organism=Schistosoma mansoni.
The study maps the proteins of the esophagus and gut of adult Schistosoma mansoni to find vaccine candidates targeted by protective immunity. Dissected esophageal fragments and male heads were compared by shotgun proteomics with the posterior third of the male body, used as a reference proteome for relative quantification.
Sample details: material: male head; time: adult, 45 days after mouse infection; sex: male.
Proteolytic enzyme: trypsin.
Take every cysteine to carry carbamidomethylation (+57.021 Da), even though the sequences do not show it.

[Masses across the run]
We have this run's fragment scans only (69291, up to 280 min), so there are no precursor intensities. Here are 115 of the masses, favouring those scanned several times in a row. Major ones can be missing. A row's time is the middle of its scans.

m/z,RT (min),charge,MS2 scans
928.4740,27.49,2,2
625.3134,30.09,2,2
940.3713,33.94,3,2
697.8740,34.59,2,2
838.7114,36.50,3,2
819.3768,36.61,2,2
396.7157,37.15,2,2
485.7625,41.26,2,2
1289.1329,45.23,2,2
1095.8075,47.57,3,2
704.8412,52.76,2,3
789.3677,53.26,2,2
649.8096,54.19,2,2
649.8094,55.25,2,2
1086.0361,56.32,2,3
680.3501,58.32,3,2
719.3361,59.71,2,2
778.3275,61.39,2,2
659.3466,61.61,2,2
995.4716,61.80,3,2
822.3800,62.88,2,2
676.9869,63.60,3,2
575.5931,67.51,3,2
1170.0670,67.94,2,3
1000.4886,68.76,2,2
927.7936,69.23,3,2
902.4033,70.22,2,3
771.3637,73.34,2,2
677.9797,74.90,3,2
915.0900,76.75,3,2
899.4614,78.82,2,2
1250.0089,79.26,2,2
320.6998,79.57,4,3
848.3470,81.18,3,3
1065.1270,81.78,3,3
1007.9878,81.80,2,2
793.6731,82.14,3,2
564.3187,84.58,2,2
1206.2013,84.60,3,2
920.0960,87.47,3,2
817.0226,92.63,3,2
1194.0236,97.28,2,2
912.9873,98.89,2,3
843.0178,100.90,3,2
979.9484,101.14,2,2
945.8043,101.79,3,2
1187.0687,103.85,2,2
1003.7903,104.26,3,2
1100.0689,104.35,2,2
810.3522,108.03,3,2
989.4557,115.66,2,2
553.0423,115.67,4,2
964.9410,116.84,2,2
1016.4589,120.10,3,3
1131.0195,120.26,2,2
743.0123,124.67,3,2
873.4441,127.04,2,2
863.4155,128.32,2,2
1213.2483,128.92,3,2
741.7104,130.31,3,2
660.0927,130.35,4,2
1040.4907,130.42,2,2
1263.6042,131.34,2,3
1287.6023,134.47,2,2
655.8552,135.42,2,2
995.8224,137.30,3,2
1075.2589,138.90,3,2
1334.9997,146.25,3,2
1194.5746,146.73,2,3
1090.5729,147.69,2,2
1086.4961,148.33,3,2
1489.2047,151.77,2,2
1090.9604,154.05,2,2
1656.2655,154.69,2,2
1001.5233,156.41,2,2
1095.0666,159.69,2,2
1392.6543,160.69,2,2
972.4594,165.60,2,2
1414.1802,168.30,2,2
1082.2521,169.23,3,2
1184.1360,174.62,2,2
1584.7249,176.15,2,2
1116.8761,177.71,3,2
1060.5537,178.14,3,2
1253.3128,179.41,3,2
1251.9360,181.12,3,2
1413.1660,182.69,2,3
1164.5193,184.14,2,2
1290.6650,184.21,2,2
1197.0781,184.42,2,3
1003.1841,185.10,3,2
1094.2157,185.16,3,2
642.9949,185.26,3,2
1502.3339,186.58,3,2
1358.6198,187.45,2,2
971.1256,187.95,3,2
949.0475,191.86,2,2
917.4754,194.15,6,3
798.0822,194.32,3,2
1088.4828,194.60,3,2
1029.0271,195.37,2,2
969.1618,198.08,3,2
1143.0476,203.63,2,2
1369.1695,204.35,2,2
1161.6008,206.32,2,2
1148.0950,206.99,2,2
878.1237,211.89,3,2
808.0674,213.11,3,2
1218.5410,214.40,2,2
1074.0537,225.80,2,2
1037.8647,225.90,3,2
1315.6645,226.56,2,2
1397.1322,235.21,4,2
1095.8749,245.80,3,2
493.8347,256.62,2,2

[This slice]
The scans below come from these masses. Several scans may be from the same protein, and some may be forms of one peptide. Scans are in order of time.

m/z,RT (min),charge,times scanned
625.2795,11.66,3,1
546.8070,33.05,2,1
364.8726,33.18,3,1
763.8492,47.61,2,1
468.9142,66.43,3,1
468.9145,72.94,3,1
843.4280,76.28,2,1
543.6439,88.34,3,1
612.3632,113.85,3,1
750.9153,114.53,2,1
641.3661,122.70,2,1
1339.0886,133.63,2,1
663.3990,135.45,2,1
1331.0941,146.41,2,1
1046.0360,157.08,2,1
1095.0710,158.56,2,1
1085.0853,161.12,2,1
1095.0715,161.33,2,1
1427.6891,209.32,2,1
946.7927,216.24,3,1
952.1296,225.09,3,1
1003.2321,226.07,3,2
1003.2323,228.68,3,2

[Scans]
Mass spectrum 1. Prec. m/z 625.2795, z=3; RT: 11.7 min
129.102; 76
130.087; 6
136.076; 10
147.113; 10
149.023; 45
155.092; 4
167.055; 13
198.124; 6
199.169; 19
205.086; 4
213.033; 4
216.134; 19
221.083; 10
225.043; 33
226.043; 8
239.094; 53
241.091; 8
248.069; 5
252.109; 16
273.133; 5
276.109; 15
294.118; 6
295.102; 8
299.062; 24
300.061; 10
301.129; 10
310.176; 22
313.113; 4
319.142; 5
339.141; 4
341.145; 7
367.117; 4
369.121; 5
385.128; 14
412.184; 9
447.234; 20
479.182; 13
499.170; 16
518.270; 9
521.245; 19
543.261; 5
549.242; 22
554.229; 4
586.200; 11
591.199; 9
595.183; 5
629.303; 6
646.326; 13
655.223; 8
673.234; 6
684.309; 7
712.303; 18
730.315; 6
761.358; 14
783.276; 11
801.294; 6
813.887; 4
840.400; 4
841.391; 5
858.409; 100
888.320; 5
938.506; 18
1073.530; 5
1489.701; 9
What each peak is:
  129.102 y1-H2O
  130.087 y1-NH3
  136.076 imm(Y)
  147.113 y1
  248.069 b2
  310.176 y2
  339.141 internal-HNS
  341.145 internal-PDQ
  367.117 b3-H2O
  385.128 b3
  412.184 internal-PDQA
  447.234 y3
  499.170 b4
  518.270 y4
  549.242 internal-PDQAH
  586.200 b5
  629.303 y5-NH3
  646.326 y5
  655.223 b6-H2O
  673.234 b6
  712.303 internal-PDQAHY
  761.358 y6
  783.276 b7-H2O
  801.294 b7
  813.887 y14^2+
  840.400 y7-H2O
  841.391 y7-NH3
  858.409 y7
  888.320 b8
  1073.530 y9
  1489.701 y13
Leading candidate: SCHNSSQSKPDQAHYK 0.99

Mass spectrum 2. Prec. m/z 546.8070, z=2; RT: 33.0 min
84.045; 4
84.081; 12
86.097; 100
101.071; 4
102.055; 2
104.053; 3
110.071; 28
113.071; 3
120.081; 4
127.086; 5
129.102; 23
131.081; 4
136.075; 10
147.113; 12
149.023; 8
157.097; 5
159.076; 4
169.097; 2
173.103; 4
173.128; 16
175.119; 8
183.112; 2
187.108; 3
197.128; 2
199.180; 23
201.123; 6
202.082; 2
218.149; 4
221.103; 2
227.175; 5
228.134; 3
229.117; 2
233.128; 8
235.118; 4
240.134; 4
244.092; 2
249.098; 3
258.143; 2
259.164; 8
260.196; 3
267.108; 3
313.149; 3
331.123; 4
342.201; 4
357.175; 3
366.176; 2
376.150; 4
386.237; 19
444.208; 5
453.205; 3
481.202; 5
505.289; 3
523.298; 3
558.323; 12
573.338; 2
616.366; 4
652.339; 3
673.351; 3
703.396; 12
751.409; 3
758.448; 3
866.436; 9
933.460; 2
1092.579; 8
What each peak is:
  84.045 imm(E-H2O)
  84.081 imm(K-NH3)
  86.097 imm(L/I)
  102.055 imm(E)
  110.071 imm(H)
  129.102 y1-H2O
  147.113 y1
  169.097 internal-PA
  199.180 a2
  201.123 y2-NH3
  218.149 y2
  227.175 b2
  229.117 internal-LD
  235.118 internal-HP
  240.134 internal-PAA
  249.098 internal-EH-H2O
  267.108 internal-EH
  342.201 b3
  366.176 internal-VEH
  386.237 y4
  481.202 internal-DVEH
  523.298 y5
  652.339 y6
  751.409 y7
  866.436 y8
Leading candidate: LLDVEHPAAK 0.99

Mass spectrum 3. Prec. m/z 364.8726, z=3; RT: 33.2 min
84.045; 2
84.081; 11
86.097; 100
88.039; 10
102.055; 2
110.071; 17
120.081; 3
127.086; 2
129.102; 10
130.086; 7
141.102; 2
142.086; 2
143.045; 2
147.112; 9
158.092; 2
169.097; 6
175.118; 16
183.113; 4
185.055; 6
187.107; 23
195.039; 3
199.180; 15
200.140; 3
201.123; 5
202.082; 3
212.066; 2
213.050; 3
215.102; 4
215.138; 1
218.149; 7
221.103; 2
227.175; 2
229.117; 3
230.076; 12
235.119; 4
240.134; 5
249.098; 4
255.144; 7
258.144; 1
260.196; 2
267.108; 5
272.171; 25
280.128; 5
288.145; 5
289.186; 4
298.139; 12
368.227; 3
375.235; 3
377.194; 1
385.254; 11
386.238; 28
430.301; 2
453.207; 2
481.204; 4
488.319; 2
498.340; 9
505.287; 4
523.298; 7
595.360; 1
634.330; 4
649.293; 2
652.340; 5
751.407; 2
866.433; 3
Same neutral mass as scan 2, in a different charge state and at about the same time. Shared peaks include scan 2's b2, y1, y2, y4, y5, y6, y7 and y8.
What each peak is:
  84.045 imm(E-H2O)
  84.081 imm(K-NH3)
  86.097 imm(L/I)
  88.039 imm(D)
  102.055 imm(E)
  110.071 imm(H)
  129.102 y1-H2O
  130.086 y1-NH3
  141.102 internal-PA-CO
  147.112 y1
  169.097 internal-PA
  187.107 internal-DV-CO
  199.180 a2
  200.140 y2-H2O
  201.123 y2-NH3
  215.102 internal-DV
  218.149 y2
  227.175 b2
  229.117 internal-LD
  235.119 internal-HP
  240.134 internal-PAA
  249.098 internal-EH-H2O
  267.108 internal-EH
  289.186 y3
  368.227 y4-H2O
  377.194 internal-HPAA
  386.238 y4
  481.204 internal-DVEH
  523.298 y5
  634.330 y6-H2O
  652.340 y6
  751.407 y7
  866.433 y8
Leading candidate: LLDVEHPAAK 0.99

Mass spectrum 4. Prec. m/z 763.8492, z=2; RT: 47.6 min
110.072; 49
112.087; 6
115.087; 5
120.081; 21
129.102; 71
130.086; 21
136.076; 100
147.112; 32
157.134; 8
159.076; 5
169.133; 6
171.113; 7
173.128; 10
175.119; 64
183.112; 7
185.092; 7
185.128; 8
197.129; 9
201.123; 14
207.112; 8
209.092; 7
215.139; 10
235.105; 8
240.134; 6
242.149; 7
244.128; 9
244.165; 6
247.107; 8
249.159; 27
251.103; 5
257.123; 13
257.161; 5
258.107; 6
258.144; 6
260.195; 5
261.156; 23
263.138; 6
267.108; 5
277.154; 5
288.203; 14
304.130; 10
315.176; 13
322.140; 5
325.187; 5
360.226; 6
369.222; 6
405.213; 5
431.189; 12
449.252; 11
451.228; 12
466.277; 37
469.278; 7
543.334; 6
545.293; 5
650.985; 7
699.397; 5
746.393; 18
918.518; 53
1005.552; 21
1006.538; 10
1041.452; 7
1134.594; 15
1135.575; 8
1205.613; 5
What each peak is:
  110.072 imm(H)
  129.102 y1-H2O
  130.086 y1-NH3
  136.076 imm(Y)
  147.112 y1
  244.128 y2-NH3
  249.159 a2
  261.156 y2
  277.154 b2
  360.226 y3
  405.213 b3
Leading candidate: YIQEHM[Oxidation]AYDVNK 0.90

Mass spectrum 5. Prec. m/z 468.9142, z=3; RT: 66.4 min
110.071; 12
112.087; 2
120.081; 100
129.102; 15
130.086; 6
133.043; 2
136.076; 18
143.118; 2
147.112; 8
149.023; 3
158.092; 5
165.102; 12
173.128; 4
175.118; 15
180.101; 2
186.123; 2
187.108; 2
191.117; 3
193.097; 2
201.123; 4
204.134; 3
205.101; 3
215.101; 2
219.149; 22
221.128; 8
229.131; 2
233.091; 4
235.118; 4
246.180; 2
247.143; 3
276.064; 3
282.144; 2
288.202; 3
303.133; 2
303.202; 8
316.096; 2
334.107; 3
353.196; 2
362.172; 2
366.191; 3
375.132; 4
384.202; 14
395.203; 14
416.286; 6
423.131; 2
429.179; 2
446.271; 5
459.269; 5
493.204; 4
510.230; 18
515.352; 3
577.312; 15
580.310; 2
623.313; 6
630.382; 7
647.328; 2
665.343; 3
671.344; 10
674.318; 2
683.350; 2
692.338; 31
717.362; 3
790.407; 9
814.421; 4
What each peak is:
  110.071 imm(H)
  112.087 imm(R-NH3)
  120.081 imm(F)
  136.076 imm(Y)
  158.092 y1-NH3
  173.128 internal-TV-CO
  175.118 y1
  201.123 internal-TV
  219.149 a2
  229.131 b2-H2O
  235.118 internal-HP
  247.143 b2
  366.191 b3-H2O
  384.202 b3
  395.203 y3
  493.204 y4-NH3
  510.230 y4
  623.313 y5
  665.343 b6-H2O
  683.350 b6
Leading candidate: FVHPTTVIN[Deamidated]GYR 0.99

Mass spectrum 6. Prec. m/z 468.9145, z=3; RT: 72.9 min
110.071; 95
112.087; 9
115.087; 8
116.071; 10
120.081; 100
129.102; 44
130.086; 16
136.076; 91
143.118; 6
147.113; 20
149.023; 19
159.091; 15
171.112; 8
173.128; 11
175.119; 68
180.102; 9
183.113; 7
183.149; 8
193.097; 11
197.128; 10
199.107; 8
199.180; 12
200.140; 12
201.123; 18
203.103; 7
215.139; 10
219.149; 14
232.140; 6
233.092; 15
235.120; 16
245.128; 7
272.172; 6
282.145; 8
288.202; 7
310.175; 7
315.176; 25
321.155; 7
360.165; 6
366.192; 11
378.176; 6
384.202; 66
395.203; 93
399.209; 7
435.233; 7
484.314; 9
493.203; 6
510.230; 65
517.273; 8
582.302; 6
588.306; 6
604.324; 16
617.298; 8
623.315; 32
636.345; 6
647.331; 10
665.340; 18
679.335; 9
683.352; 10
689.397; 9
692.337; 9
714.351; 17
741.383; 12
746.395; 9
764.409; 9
The same precursor as scan 5, but 7 min later. The peaks in common include that scan's b3, b6, y1, y3, y4 and y5.
What each peak is:
  110.071 imm(H)
  112.087 imm(R-NH3)
  120.081 imm(F)
  136.076 imm(Y)
  171.112 internal-PT-CO
  173.128 internal-TV-CO
  175.119 y1
  183.113 internal-TV-H2O
  199.107 internal-PT
  201.123 internal-TV
  203.103 internal-TT
  219.149 a2
  235.120 internal-HP
  321.155 y2-NH3
  366.192 b3-H2O
  378.176 y3-NH3
  384.202 b3
  395.203 y3
  435.233 internal-VHPT
  493.203 y4-NH3
  510.230 y4
  582.302 b5
  623.315 y5
  665.340 b6-H2O
  683.352 b6
  764.409 b7-H2O
Leading candidate: FVHPTTVIN[Deamidated]GYR 0.99

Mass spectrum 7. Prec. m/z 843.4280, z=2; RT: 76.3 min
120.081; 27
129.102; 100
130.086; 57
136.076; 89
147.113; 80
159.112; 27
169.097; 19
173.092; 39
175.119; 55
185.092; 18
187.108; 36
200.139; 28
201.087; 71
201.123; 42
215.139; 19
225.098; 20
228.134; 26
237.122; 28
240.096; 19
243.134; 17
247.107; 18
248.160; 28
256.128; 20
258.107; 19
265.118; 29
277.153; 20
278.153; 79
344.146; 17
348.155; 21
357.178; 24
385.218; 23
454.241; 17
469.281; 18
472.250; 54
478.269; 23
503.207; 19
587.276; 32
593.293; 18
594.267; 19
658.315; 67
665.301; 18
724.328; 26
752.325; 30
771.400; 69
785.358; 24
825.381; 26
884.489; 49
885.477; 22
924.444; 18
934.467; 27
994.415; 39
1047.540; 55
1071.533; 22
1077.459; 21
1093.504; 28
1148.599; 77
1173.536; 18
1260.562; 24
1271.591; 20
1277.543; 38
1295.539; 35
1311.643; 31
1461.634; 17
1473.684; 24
What each peak is:
  129.102 y1-H2O
  130.086 y1-NH3
  136.076 imm(Y)
  147.113 y1
  159.112 a2
  169.097 b2-H2O
  187.108 b2
  248.160 y2
  256.128 b3-H2O
  357.178 b4-H2O
  385.218 y3
  454.241 y4-H2O
  472.250 y4
  587.276 y5
  658.315 y6
  771.400 y7
  884.489 y8
  1047.540 y9
  1148.599 y10
  1311.643 y11
Leading candidate: VSSTYTYLLADSHTK 0.90
Looks chimeric with: AELDDAHNQVDSIMK/2 at m/z 843.39, with b2 201.087, y2 278.153, y4 478.269, y5 593.293, b7 752.325, y8 934.467

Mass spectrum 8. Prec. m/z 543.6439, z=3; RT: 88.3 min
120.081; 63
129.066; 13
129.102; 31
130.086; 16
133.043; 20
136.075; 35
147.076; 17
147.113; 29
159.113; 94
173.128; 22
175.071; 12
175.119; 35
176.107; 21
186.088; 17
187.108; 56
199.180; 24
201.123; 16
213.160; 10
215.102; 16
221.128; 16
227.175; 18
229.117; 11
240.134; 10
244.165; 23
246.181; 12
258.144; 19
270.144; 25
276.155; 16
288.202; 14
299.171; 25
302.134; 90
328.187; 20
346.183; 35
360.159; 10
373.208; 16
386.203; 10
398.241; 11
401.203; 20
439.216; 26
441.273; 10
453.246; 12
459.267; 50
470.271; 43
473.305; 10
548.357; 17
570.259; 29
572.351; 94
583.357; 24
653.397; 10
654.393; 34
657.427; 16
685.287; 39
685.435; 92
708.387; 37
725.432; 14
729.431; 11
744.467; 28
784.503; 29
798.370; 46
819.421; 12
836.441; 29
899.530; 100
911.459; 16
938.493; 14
What each peak is:
  120.081 b2-H2O^2+
  129.102 y1-H2O
  130.086 y1-NH3
  133.043 imm(C(cam))
  147.113 y1
  240.134 b2-NH3
  246.181 y2
  453.246 b4-NH3
  470.271 b4
  473.305 y4
  583.357 b5
  654.393 b6
  657.427 y6
  725.432 b7
  744.467 y7
Leading candidate: KQNVLAACSIANIVK 0.99
Looks chimeric with: SVDVILIGNR/2 at m/z 543.32, with y1 175.119, b2 187.108, b3 302.134, y3 346.183, b4 401.203, y4 459.267, y5 572.351, y6 685.435, y7 784.503, y8 899.530

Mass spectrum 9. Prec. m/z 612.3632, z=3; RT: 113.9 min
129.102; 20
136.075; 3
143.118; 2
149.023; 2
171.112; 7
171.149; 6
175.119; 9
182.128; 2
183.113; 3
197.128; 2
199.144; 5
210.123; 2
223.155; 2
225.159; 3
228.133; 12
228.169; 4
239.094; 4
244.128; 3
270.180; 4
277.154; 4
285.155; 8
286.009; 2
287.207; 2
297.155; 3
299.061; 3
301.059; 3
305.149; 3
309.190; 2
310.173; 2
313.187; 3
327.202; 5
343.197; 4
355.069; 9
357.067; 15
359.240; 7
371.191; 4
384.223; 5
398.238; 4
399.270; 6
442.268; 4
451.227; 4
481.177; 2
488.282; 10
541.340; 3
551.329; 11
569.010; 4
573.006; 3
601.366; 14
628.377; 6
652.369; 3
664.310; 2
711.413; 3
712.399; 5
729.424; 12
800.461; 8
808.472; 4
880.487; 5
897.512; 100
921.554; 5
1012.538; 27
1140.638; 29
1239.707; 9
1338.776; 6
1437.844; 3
What each peak is:
  143.118 a2
  171.112 b2
  171.149 internal-VV-CO
  175.119 y1
  199.144 internal-VV
  228.133 internal-VQ
  228.169 internal-VK
  244.128 internal-KD
  270.180 b3
  285.155 internal-GVQ
  297.155 internal-PAQ
  313.187 internal-AQL
  327.202 internal-VQV
  343.197 internal-VKD
  359.240 y3
  371.191 internal-QLE
  384.223 internal-GVQV
  398.238 b4
  442.268 internal-VVKD
  488.282 y4
  601.366 y5
  711.413 y6-H2O
  712.399 y6-NH3
  729.424 y6
  800.461 y7
  880.487 y8-NH3
  897.512 y8
  1012.538 y9
  1140.638 y10
  1239.707 y11
  1338.776 y12
  1437.844 y13
Leading candidate: LGVQVVVKDPAQLEAIR 0.99

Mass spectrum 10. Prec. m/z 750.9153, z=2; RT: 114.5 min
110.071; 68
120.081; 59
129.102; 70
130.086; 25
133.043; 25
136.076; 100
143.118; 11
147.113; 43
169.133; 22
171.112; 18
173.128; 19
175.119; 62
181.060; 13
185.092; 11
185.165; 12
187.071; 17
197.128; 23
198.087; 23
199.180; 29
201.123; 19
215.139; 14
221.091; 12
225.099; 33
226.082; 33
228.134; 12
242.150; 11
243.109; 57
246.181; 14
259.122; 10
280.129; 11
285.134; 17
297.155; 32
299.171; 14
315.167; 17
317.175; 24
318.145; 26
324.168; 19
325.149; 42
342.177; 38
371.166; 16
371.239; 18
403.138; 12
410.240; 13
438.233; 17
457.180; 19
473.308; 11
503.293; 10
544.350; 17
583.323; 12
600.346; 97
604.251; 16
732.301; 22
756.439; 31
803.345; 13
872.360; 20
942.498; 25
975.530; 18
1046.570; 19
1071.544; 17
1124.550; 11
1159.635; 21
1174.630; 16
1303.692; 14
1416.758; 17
Relative to scan 8, this peptide measures about 128.09 Da lighter. Shared peaks include scan 8's y1, y2 and y4. Moved by the same mass: scan 8's b4 to 342.177 (b3 here).
What each peak is:
  129.102 y1-H2O
  130.086 y1-NH3
  133.043 imm(C(cam))
  147.113 y1
  225.099 b2-H2O
  226.082 b2-NH3
  243.109 b2
  246.181 y2
  299.171 internal-IAN
  324.168 b3-H2O
  325.149 b3-NH3
  342.177 b3
  438.233 b4-NH3
  473.308 y4
  544.350 y5
  975.530 y9
  1046.570 y10
  1124.550 b11-H2O
Leading candidate: QNVLAACSIANIVK 0.99

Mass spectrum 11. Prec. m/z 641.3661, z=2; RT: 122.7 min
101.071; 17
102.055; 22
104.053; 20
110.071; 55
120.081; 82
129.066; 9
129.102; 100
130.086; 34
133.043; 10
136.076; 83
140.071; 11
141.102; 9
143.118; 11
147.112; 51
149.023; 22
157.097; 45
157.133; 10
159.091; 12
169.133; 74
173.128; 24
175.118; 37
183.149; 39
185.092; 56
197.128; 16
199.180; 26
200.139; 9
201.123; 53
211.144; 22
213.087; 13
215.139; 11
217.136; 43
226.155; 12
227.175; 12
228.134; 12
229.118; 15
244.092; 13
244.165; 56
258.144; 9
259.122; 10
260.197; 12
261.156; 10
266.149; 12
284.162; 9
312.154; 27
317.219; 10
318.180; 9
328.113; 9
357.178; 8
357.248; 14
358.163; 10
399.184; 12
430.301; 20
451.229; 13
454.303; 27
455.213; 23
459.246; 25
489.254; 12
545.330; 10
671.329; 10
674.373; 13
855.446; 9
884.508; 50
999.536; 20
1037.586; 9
What each peak is:
  102.055 imm(E)
  104.053 imm(M)
  129.102 y1-H2O
  130.086 y1-NH3
  147.112 y1
  217.136 a2
  226.155 y2-H2O
  244.165 y2
  357.248 y3
  454.303 y4
Leading candidate: IMNELNLPLPK 0.99
Looks chimeric with: SPVDPIEDLGLK/2 at m/z 641.85, with b2 185.092, y2 260.197, b3 284.162, y3 317.219, b4 399.184, y4 430.301, y5 545.330, y6 674.373, y8 884.508, y9 999.536

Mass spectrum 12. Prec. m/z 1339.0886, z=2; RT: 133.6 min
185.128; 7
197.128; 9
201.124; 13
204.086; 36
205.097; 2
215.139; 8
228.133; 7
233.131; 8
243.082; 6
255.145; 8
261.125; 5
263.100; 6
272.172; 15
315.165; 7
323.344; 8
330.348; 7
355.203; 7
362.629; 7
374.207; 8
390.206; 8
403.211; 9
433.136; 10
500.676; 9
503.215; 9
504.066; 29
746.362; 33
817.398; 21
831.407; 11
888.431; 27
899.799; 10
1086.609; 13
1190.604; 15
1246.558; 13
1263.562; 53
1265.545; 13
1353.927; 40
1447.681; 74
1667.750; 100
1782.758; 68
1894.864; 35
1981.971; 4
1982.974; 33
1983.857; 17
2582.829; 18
What each peak is:
  185.128 internal-AL
  228.133 internal-LN
  255.145 y2-NH3
  272.172 y2
  403.211 y3
  433.136 b4-H2O
  746.362 y6
  817.398 y7
  888.431 y8
  1263.562 y11
  1447.681 y13
  1667.750 y15
  1782.758 y16
Leading candidate: SM[Oxidation]SESMLIDGYALNCTAASQQMPR 0.55; alternatively SMSESM[Oxidation]LIDGYALNCTAASQQMPR 0.30

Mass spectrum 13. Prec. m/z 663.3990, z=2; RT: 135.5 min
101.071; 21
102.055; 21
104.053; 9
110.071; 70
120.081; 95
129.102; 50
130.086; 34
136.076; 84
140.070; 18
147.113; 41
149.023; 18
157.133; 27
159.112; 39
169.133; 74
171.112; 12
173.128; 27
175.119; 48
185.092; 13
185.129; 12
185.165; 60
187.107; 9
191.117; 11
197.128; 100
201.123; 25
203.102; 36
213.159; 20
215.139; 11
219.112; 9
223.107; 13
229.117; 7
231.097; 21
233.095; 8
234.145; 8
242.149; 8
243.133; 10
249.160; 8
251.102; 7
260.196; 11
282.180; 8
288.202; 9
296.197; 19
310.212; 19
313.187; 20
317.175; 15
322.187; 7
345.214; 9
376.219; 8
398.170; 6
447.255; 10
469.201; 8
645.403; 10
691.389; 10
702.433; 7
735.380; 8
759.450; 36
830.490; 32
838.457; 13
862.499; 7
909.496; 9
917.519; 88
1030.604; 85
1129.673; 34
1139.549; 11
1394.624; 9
What each peak is:
  120.081 imm(F)
  169.133 a2
  173.128 internal-LS-CO
  175.119 y1
  185.165 internal-VL-CO
  197.128 b2
  201.123 internal-LS
  213.159 internal-VL
  296.197 b3
  310.212 internal-PVL
  322.187 y2
  645.403 y5
  702.433 y6
  759.450 y7
  830.490 y8
  917.519 y9
  1030.604 y10
  1129.673 y11
Leading candidate: VPVLSAGGPLIFR 0.99

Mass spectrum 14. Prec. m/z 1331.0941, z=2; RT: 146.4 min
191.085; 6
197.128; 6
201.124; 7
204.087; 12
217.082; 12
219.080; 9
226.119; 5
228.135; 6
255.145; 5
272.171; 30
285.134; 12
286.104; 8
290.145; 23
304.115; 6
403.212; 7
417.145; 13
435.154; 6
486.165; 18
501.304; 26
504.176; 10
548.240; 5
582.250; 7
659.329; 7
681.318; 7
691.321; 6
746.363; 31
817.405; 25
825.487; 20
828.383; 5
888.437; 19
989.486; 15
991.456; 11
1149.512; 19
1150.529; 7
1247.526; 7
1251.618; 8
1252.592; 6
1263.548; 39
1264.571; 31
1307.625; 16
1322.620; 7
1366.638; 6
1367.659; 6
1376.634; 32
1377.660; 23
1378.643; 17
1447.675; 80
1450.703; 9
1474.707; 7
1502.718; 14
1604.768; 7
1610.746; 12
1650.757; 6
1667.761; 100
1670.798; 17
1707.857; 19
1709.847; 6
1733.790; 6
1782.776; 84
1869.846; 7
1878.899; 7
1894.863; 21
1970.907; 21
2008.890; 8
What each peak is:
  191.085 a2
  217.082 internal-SE
  219.080 b2
  228.135 internal-LN
  255.145 y2-NH3
  272.171 y2
  286.104 internal-SES-H2O
  304.115 internal-SES
  403.212 y3
  417.145 b4-H2O
  435.154 b4
  504.176 b5-H2O
  659.329 y5
  746.363 y6
  817.405 y7
  888.437 y8
  989.486 y9
  1149.512 y10
  1263.548 y11
  1376.634 y12
  1447.675 y13
  1610.746 y14
  1650.757 y15-NH3
  1667.761 y15
  1782.776 y16
Leading candidate: SMSESMLIDGYALNCTAASQQMPR 0.99

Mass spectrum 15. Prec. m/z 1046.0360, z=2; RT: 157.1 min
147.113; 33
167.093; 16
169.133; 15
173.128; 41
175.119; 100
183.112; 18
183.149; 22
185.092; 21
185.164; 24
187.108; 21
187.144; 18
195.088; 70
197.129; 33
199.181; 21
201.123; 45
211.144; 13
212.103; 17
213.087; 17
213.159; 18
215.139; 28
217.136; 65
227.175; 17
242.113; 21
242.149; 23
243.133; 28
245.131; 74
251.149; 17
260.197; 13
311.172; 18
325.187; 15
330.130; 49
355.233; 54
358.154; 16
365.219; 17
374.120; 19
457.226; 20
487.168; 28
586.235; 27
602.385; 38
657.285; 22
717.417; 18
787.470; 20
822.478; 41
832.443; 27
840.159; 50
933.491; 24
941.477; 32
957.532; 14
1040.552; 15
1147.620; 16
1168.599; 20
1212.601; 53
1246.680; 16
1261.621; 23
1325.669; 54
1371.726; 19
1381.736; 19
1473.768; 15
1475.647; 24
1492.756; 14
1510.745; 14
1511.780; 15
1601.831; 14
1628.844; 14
What each peak is:
  147.113 y1
  217.136 a2
  245.131 b2
  260.197 y2
  602.385 y6
  717.417 y7
  832.443 y8
  933.491 y9
  1147.620 y11
  1246.680 y12
Leading candidate: MLVDDVGDVTITN[Deamidated]DGATILK 0.90

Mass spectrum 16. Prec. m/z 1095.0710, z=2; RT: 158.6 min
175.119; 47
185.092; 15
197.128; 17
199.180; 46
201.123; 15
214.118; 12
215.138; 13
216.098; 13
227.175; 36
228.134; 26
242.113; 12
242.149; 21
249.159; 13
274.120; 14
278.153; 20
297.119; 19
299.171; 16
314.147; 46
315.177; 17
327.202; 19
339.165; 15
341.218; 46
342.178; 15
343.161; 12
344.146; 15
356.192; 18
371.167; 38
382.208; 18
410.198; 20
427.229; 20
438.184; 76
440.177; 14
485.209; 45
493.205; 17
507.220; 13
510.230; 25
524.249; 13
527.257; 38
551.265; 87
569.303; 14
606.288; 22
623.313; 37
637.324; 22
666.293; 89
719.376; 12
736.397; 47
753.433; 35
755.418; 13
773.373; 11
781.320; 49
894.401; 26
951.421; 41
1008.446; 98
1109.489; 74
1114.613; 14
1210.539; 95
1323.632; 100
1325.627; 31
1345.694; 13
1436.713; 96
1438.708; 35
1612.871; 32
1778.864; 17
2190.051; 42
What each peak is:
  197.128 internal-LT-H2O
  199.180 a2
  214.118 internal-NV
  215.138 internal-LT
  216.098 internal-TGG
  227.175 b2
  228.134 internal-LN
  274.120 internal-LC
  278.153 y2
  299.171 internal-LNA
  314.147 internal-NAGA
  327.202 internal-NVI
  341.218 b3
  342.178 internal-GANV
  343.161 internal-GGID
  344.146 internal-IDD
  356.192 internal-LNAG
  438.184 y3
  551.265 y4
  637.324 b7-NH3
  666.293 y5
  736.397 b8-NH3
  753.433 b8
  781.320 y6
  894.401 y7
  951.421 y8
  1008.446 y9
  1109.489 y10
  1210.539 y11
  1323.632 y12
  1436.713 y13
Leading candidate: ILNAGANVILTTGGIDDLCMK 0.99

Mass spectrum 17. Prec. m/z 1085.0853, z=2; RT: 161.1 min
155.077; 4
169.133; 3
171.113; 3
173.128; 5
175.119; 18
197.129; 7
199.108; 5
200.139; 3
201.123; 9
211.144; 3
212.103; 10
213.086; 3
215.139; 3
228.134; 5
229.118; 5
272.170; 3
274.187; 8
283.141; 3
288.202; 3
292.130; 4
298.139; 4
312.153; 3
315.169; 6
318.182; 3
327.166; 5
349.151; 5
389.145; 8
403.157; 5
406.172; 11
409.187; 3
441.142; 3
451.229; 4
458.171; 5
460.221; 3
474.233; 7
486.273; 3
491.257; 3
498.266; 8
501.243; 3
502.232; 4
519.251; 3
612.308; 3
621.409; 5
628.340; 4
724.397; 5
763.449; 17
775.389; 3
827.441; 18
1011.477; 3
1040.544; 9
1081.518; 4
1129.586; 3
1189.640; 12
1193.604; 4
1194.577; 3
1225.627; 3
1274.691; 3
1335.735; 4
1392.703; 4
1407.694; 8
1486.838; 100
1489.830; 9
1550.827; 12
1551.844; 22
What each peak is: no ion series assigned
Leading candidate: unidentified

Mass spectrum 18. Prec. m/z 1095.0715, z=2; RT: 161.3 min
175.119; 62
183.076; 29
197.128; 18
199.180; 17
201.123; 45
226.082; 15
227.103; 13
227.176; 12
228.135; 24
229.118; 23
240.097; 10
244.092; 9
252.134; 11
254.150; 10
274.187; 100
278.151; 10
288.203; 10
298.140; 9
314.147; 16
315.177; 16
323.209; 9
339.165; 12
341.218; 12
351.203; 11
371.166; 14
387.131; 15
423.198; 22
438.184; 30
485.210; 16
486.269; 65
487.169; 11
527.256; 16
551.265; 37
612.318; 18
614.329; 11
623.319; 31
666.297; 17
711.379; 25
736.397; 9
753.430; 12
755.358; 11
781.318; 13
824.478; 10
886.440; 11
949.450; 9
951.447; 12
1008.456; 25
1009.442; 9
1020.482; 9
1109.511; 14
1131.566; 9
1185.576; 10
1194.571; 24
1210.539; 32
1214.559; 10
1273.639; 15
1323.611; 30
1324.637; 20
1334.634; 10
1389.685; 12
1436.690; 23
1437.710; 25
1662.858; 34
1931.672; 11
Same precursor as scan 16, but 3 min later. Shared peaks include that scan's y4, y5, y6, y9, y10, y11, y12 and y13.
What each peak is:
  199.180 a2
  227.176 b2
  228.135 internal-GGI
  278.151 y2
  314.147 internal-NAGA
  323.209 b3-H2O
  341.218 b3
  438.184 y3
  551.265 y4
  666.297 y5
  736.397 b8-NH3
  753.430 b8
  781.318 y6
  1008.456 y9
  1109.511 y10
  1210.539 y11
  1323.611 y12
  1436.690 y13
Leading candidate: ILNAGANVILTTGGIDDLCMK 0.99

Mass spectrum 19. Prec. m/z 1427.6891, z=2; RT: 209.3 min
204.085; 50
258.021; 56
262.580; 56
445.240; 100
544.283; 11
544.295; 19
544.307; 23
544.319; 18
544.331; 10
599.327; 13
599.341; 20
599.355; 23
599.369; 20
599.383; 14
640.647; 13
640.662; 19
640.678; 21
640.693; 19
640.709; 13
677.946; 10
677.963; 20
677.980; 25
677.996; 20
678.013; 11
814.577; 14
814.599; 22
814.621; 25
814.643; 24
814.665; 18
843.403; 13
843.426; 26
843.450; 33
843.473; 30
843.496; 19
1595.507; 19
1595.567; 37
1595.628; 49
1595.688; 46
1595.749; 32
What each peak is:
  445.240 y5
  544.307 y6
  843.450 y9
Leading candidate: LINLDADMFSQM[Oxidation]AVDALM[Oxidation]AVEVSGGPK 0.20; alternatively LINLDADM[Oxidation]FSQMAVDALM[Oxidation]AVEVSGGPK 0.20; alternatively LINLDADM[Oxidation]FSQM[Oxidation]AVDALMAVEVSGGPK 0.15

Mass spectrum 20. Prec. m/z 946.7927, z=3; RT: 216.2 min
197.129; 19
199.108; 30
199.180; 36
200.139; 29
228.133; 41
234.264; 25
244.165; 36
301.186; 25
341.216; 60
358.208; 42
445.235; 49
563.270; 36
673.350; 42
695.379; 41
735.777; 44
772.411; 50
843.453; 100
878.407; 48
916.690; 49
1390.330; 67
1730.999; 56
What each peak is:
  199.180 a2
  200.139 internal-IN-CO
  228.133 internal-IN
  244.165 y2
  301.186 y3
  341.216 b3
  358.208 y4
  445.235 y5
  673.350 y7
  772.411 y8
  843.453 y9
Leading candidate: LINLDADMFSQMAVDALM[Oxidation]AVEVSGGPK 0.35; alternatively LINLDADM[Oxidation]FSQMAVDALMAVEVSGGPK 0.30; alternatively LINLDADMFSQM[Oxidation]AVDALMAVEVSGGPK 0.25

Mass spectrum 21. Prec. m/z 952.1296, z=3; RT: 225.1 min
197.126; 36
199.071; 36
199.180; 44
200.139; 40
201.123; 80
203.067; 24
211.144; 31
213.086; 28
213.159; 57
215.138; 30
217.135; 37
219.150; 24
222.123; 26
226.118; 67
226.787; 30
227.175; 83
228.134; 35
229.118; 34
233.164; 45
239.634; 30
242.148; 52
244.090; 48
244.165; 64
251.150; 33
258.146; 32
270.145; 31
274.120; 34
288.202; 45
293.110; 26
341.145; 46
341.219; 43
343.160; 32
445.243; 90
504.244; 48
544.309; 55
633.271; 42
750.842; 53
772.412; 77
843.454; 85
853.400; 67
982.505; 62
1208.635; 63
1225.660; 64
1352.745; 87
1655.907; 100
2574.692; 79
What each peak is:
  199.180 a2
  227.175 b2
  244.165 y2
  341.219 b3
  343.160 internal-NLD
  445.243 y5
  544.309 y6
  772.412 y8
  843.454 y9
Leading candidate: LINLDADM[Oxidation]FSQMAVDALM[Oxidation]AVEVSGGPK 0.35; alternatively LINLDADMFSQM[Oxidation]AVDALM[Oxidation]AVEVSGGPK 0.30; alternatively LINLDADM[Oxidation]FSQM[Oxidation]AVDALMAVEVSGGPK 0.25

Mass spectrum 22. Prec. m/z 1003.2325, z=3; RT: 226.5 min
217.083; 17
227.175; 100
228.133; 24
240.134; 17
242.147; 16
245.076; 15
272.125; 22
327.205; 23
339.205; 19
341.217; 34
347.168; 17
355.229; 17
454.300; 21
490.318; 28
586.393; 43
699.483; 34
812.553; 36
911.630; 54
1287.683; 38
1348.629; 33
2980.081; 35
What each peak is:
  217.083 internal-DE-CO
  227.175 b2
  228.133 internal-VQ
  245.076 internal-DE
  272.125 internal-VGD
  327.205 internal-LAAA
  341.217 internal-LVQ
  454.300 b4
  586.393 y6
  699.483 y7
  812.553 y8
  911.630 y9
Leading candidate: ILVQLAQLQDEEVGDGTTSVVILAAALLK 0.60

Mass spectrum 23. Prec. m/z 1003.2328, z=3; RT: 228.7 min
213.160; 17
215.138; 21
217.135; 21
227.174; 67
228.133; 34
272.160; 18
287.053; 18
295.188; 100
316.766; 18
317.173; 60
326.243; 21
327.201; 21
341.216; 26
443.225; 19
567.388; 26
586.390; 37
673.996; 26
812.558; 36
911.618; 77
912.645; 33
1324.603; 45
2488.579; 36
What each peak is:
  227.174 b2
  326.243 b3
  327.201 internal-LAAA
  341.216 internal-LVQ
  567.388 b5
  586.390 y6
  812.558 y8
  911.618 y9
Leading candidate: ILVQLAQLQDEEVGDGTTSVVILAAALLK 0.60

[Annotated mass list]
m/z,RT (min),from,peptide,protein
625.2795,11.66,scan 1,SCHNSSQSKPDQAHYK,a variant or close relative of TCP-1A
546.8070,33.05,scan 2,LLDVEHPAAK,TCP-1A
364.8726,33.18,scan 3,LLDVEHPAAK,TCP-1A
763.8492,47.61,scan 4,YIQEHM[Oxidation]AYDVNK,TCP-1A
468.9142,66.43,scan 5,FVHPTTVIN[Deamidated]GYR,TCP-1A
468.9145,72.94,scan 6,FVHPTTVIN[Deamidated]GYR,TCP-1A
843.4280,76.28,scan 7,VSSTYTYLLADSHTK,"Persulfide dioxygenase ETHE1, mitochondrial (A0A5K4F684)"
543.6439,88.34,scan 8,KQNVLAACSIANIVK,a variant or close relative of TCP-1A
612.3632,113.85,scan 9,LGVQVVVKDPAQLEAIR,TCP-1A
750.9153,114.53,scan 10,QNVLAACSIANIVK,a variant or close relative of TCP-1A
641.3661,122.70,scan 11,IMNELNLPLPK,"Persulfide dioxygenase ETHE1, mitochondrial (A0A5K4F684)"
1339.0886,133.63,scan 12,SM[Oxidation]SESMLIDGYALNCTAASQQMPR (site uncertain),TCP-1A
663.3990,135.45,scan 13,VPVLSAGGPLIFR,"Persulfide dioxygenase ETHE1, mitochondrial (A0A5K4F684)"
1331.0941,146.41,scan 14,SMSESMLIDGYALNCTAASQQMPR,TCP-1A
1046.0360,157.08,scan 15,MLVDDVGDVTITN[Deamidated]DGATILK,TCP-1A
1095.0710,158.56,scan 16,ILNAGANVILTTGGIDDLCMK,TCP-1A
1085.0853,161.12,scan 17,unknown,-
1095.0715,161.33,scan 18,ILNAGANVILTTGGIDDLCMK,TCP-1A
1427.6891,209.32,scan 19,LINLDADMFSQM[Oxidation]AVDALM[Oxidation]AVEVSGGPK (only a guess),"TCP-1A, if the peptide is right"
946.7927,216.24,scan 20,LINLDADMFSQMAVDALM[Oxidation]AVEVSGGPK (site uncertain),TCP-1A
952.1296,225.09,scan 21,LINLDADM[Oxidation]FSQMAVDALM[Oxidation]AVEVSGGPK (site uncertain),TCP-1A
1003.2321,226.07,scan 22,ILVQLAQLQDEEVGDGTTSVVILAAALLK (uncertain),"TCP-1A, if the peptide is right"
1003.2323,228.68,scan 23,ILVQLAQLQDEEVGDGTTSVVILAAALLK (uncertain),"TCP-1A, if the peptide is right"

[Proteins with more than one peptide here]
- Scans 1, 2, 3, 4, 5, 6, 8, 9, 10, 12, 14, 15, 16, 18, 20 and 21: 11 peptides of T-complex protein 1 subunit alpha (TCP-1A, Q94757) or of its close relatives. Scans 19, 22 and 23 may belong here too.
- Scans 7, 11 and 13: 3 peptides of Persulfide dioxygenase ETHE1, mitochondrial (A0A5K4F684). These scans cover residues 5-17, 23-37 and 215-225 of its 242 residues.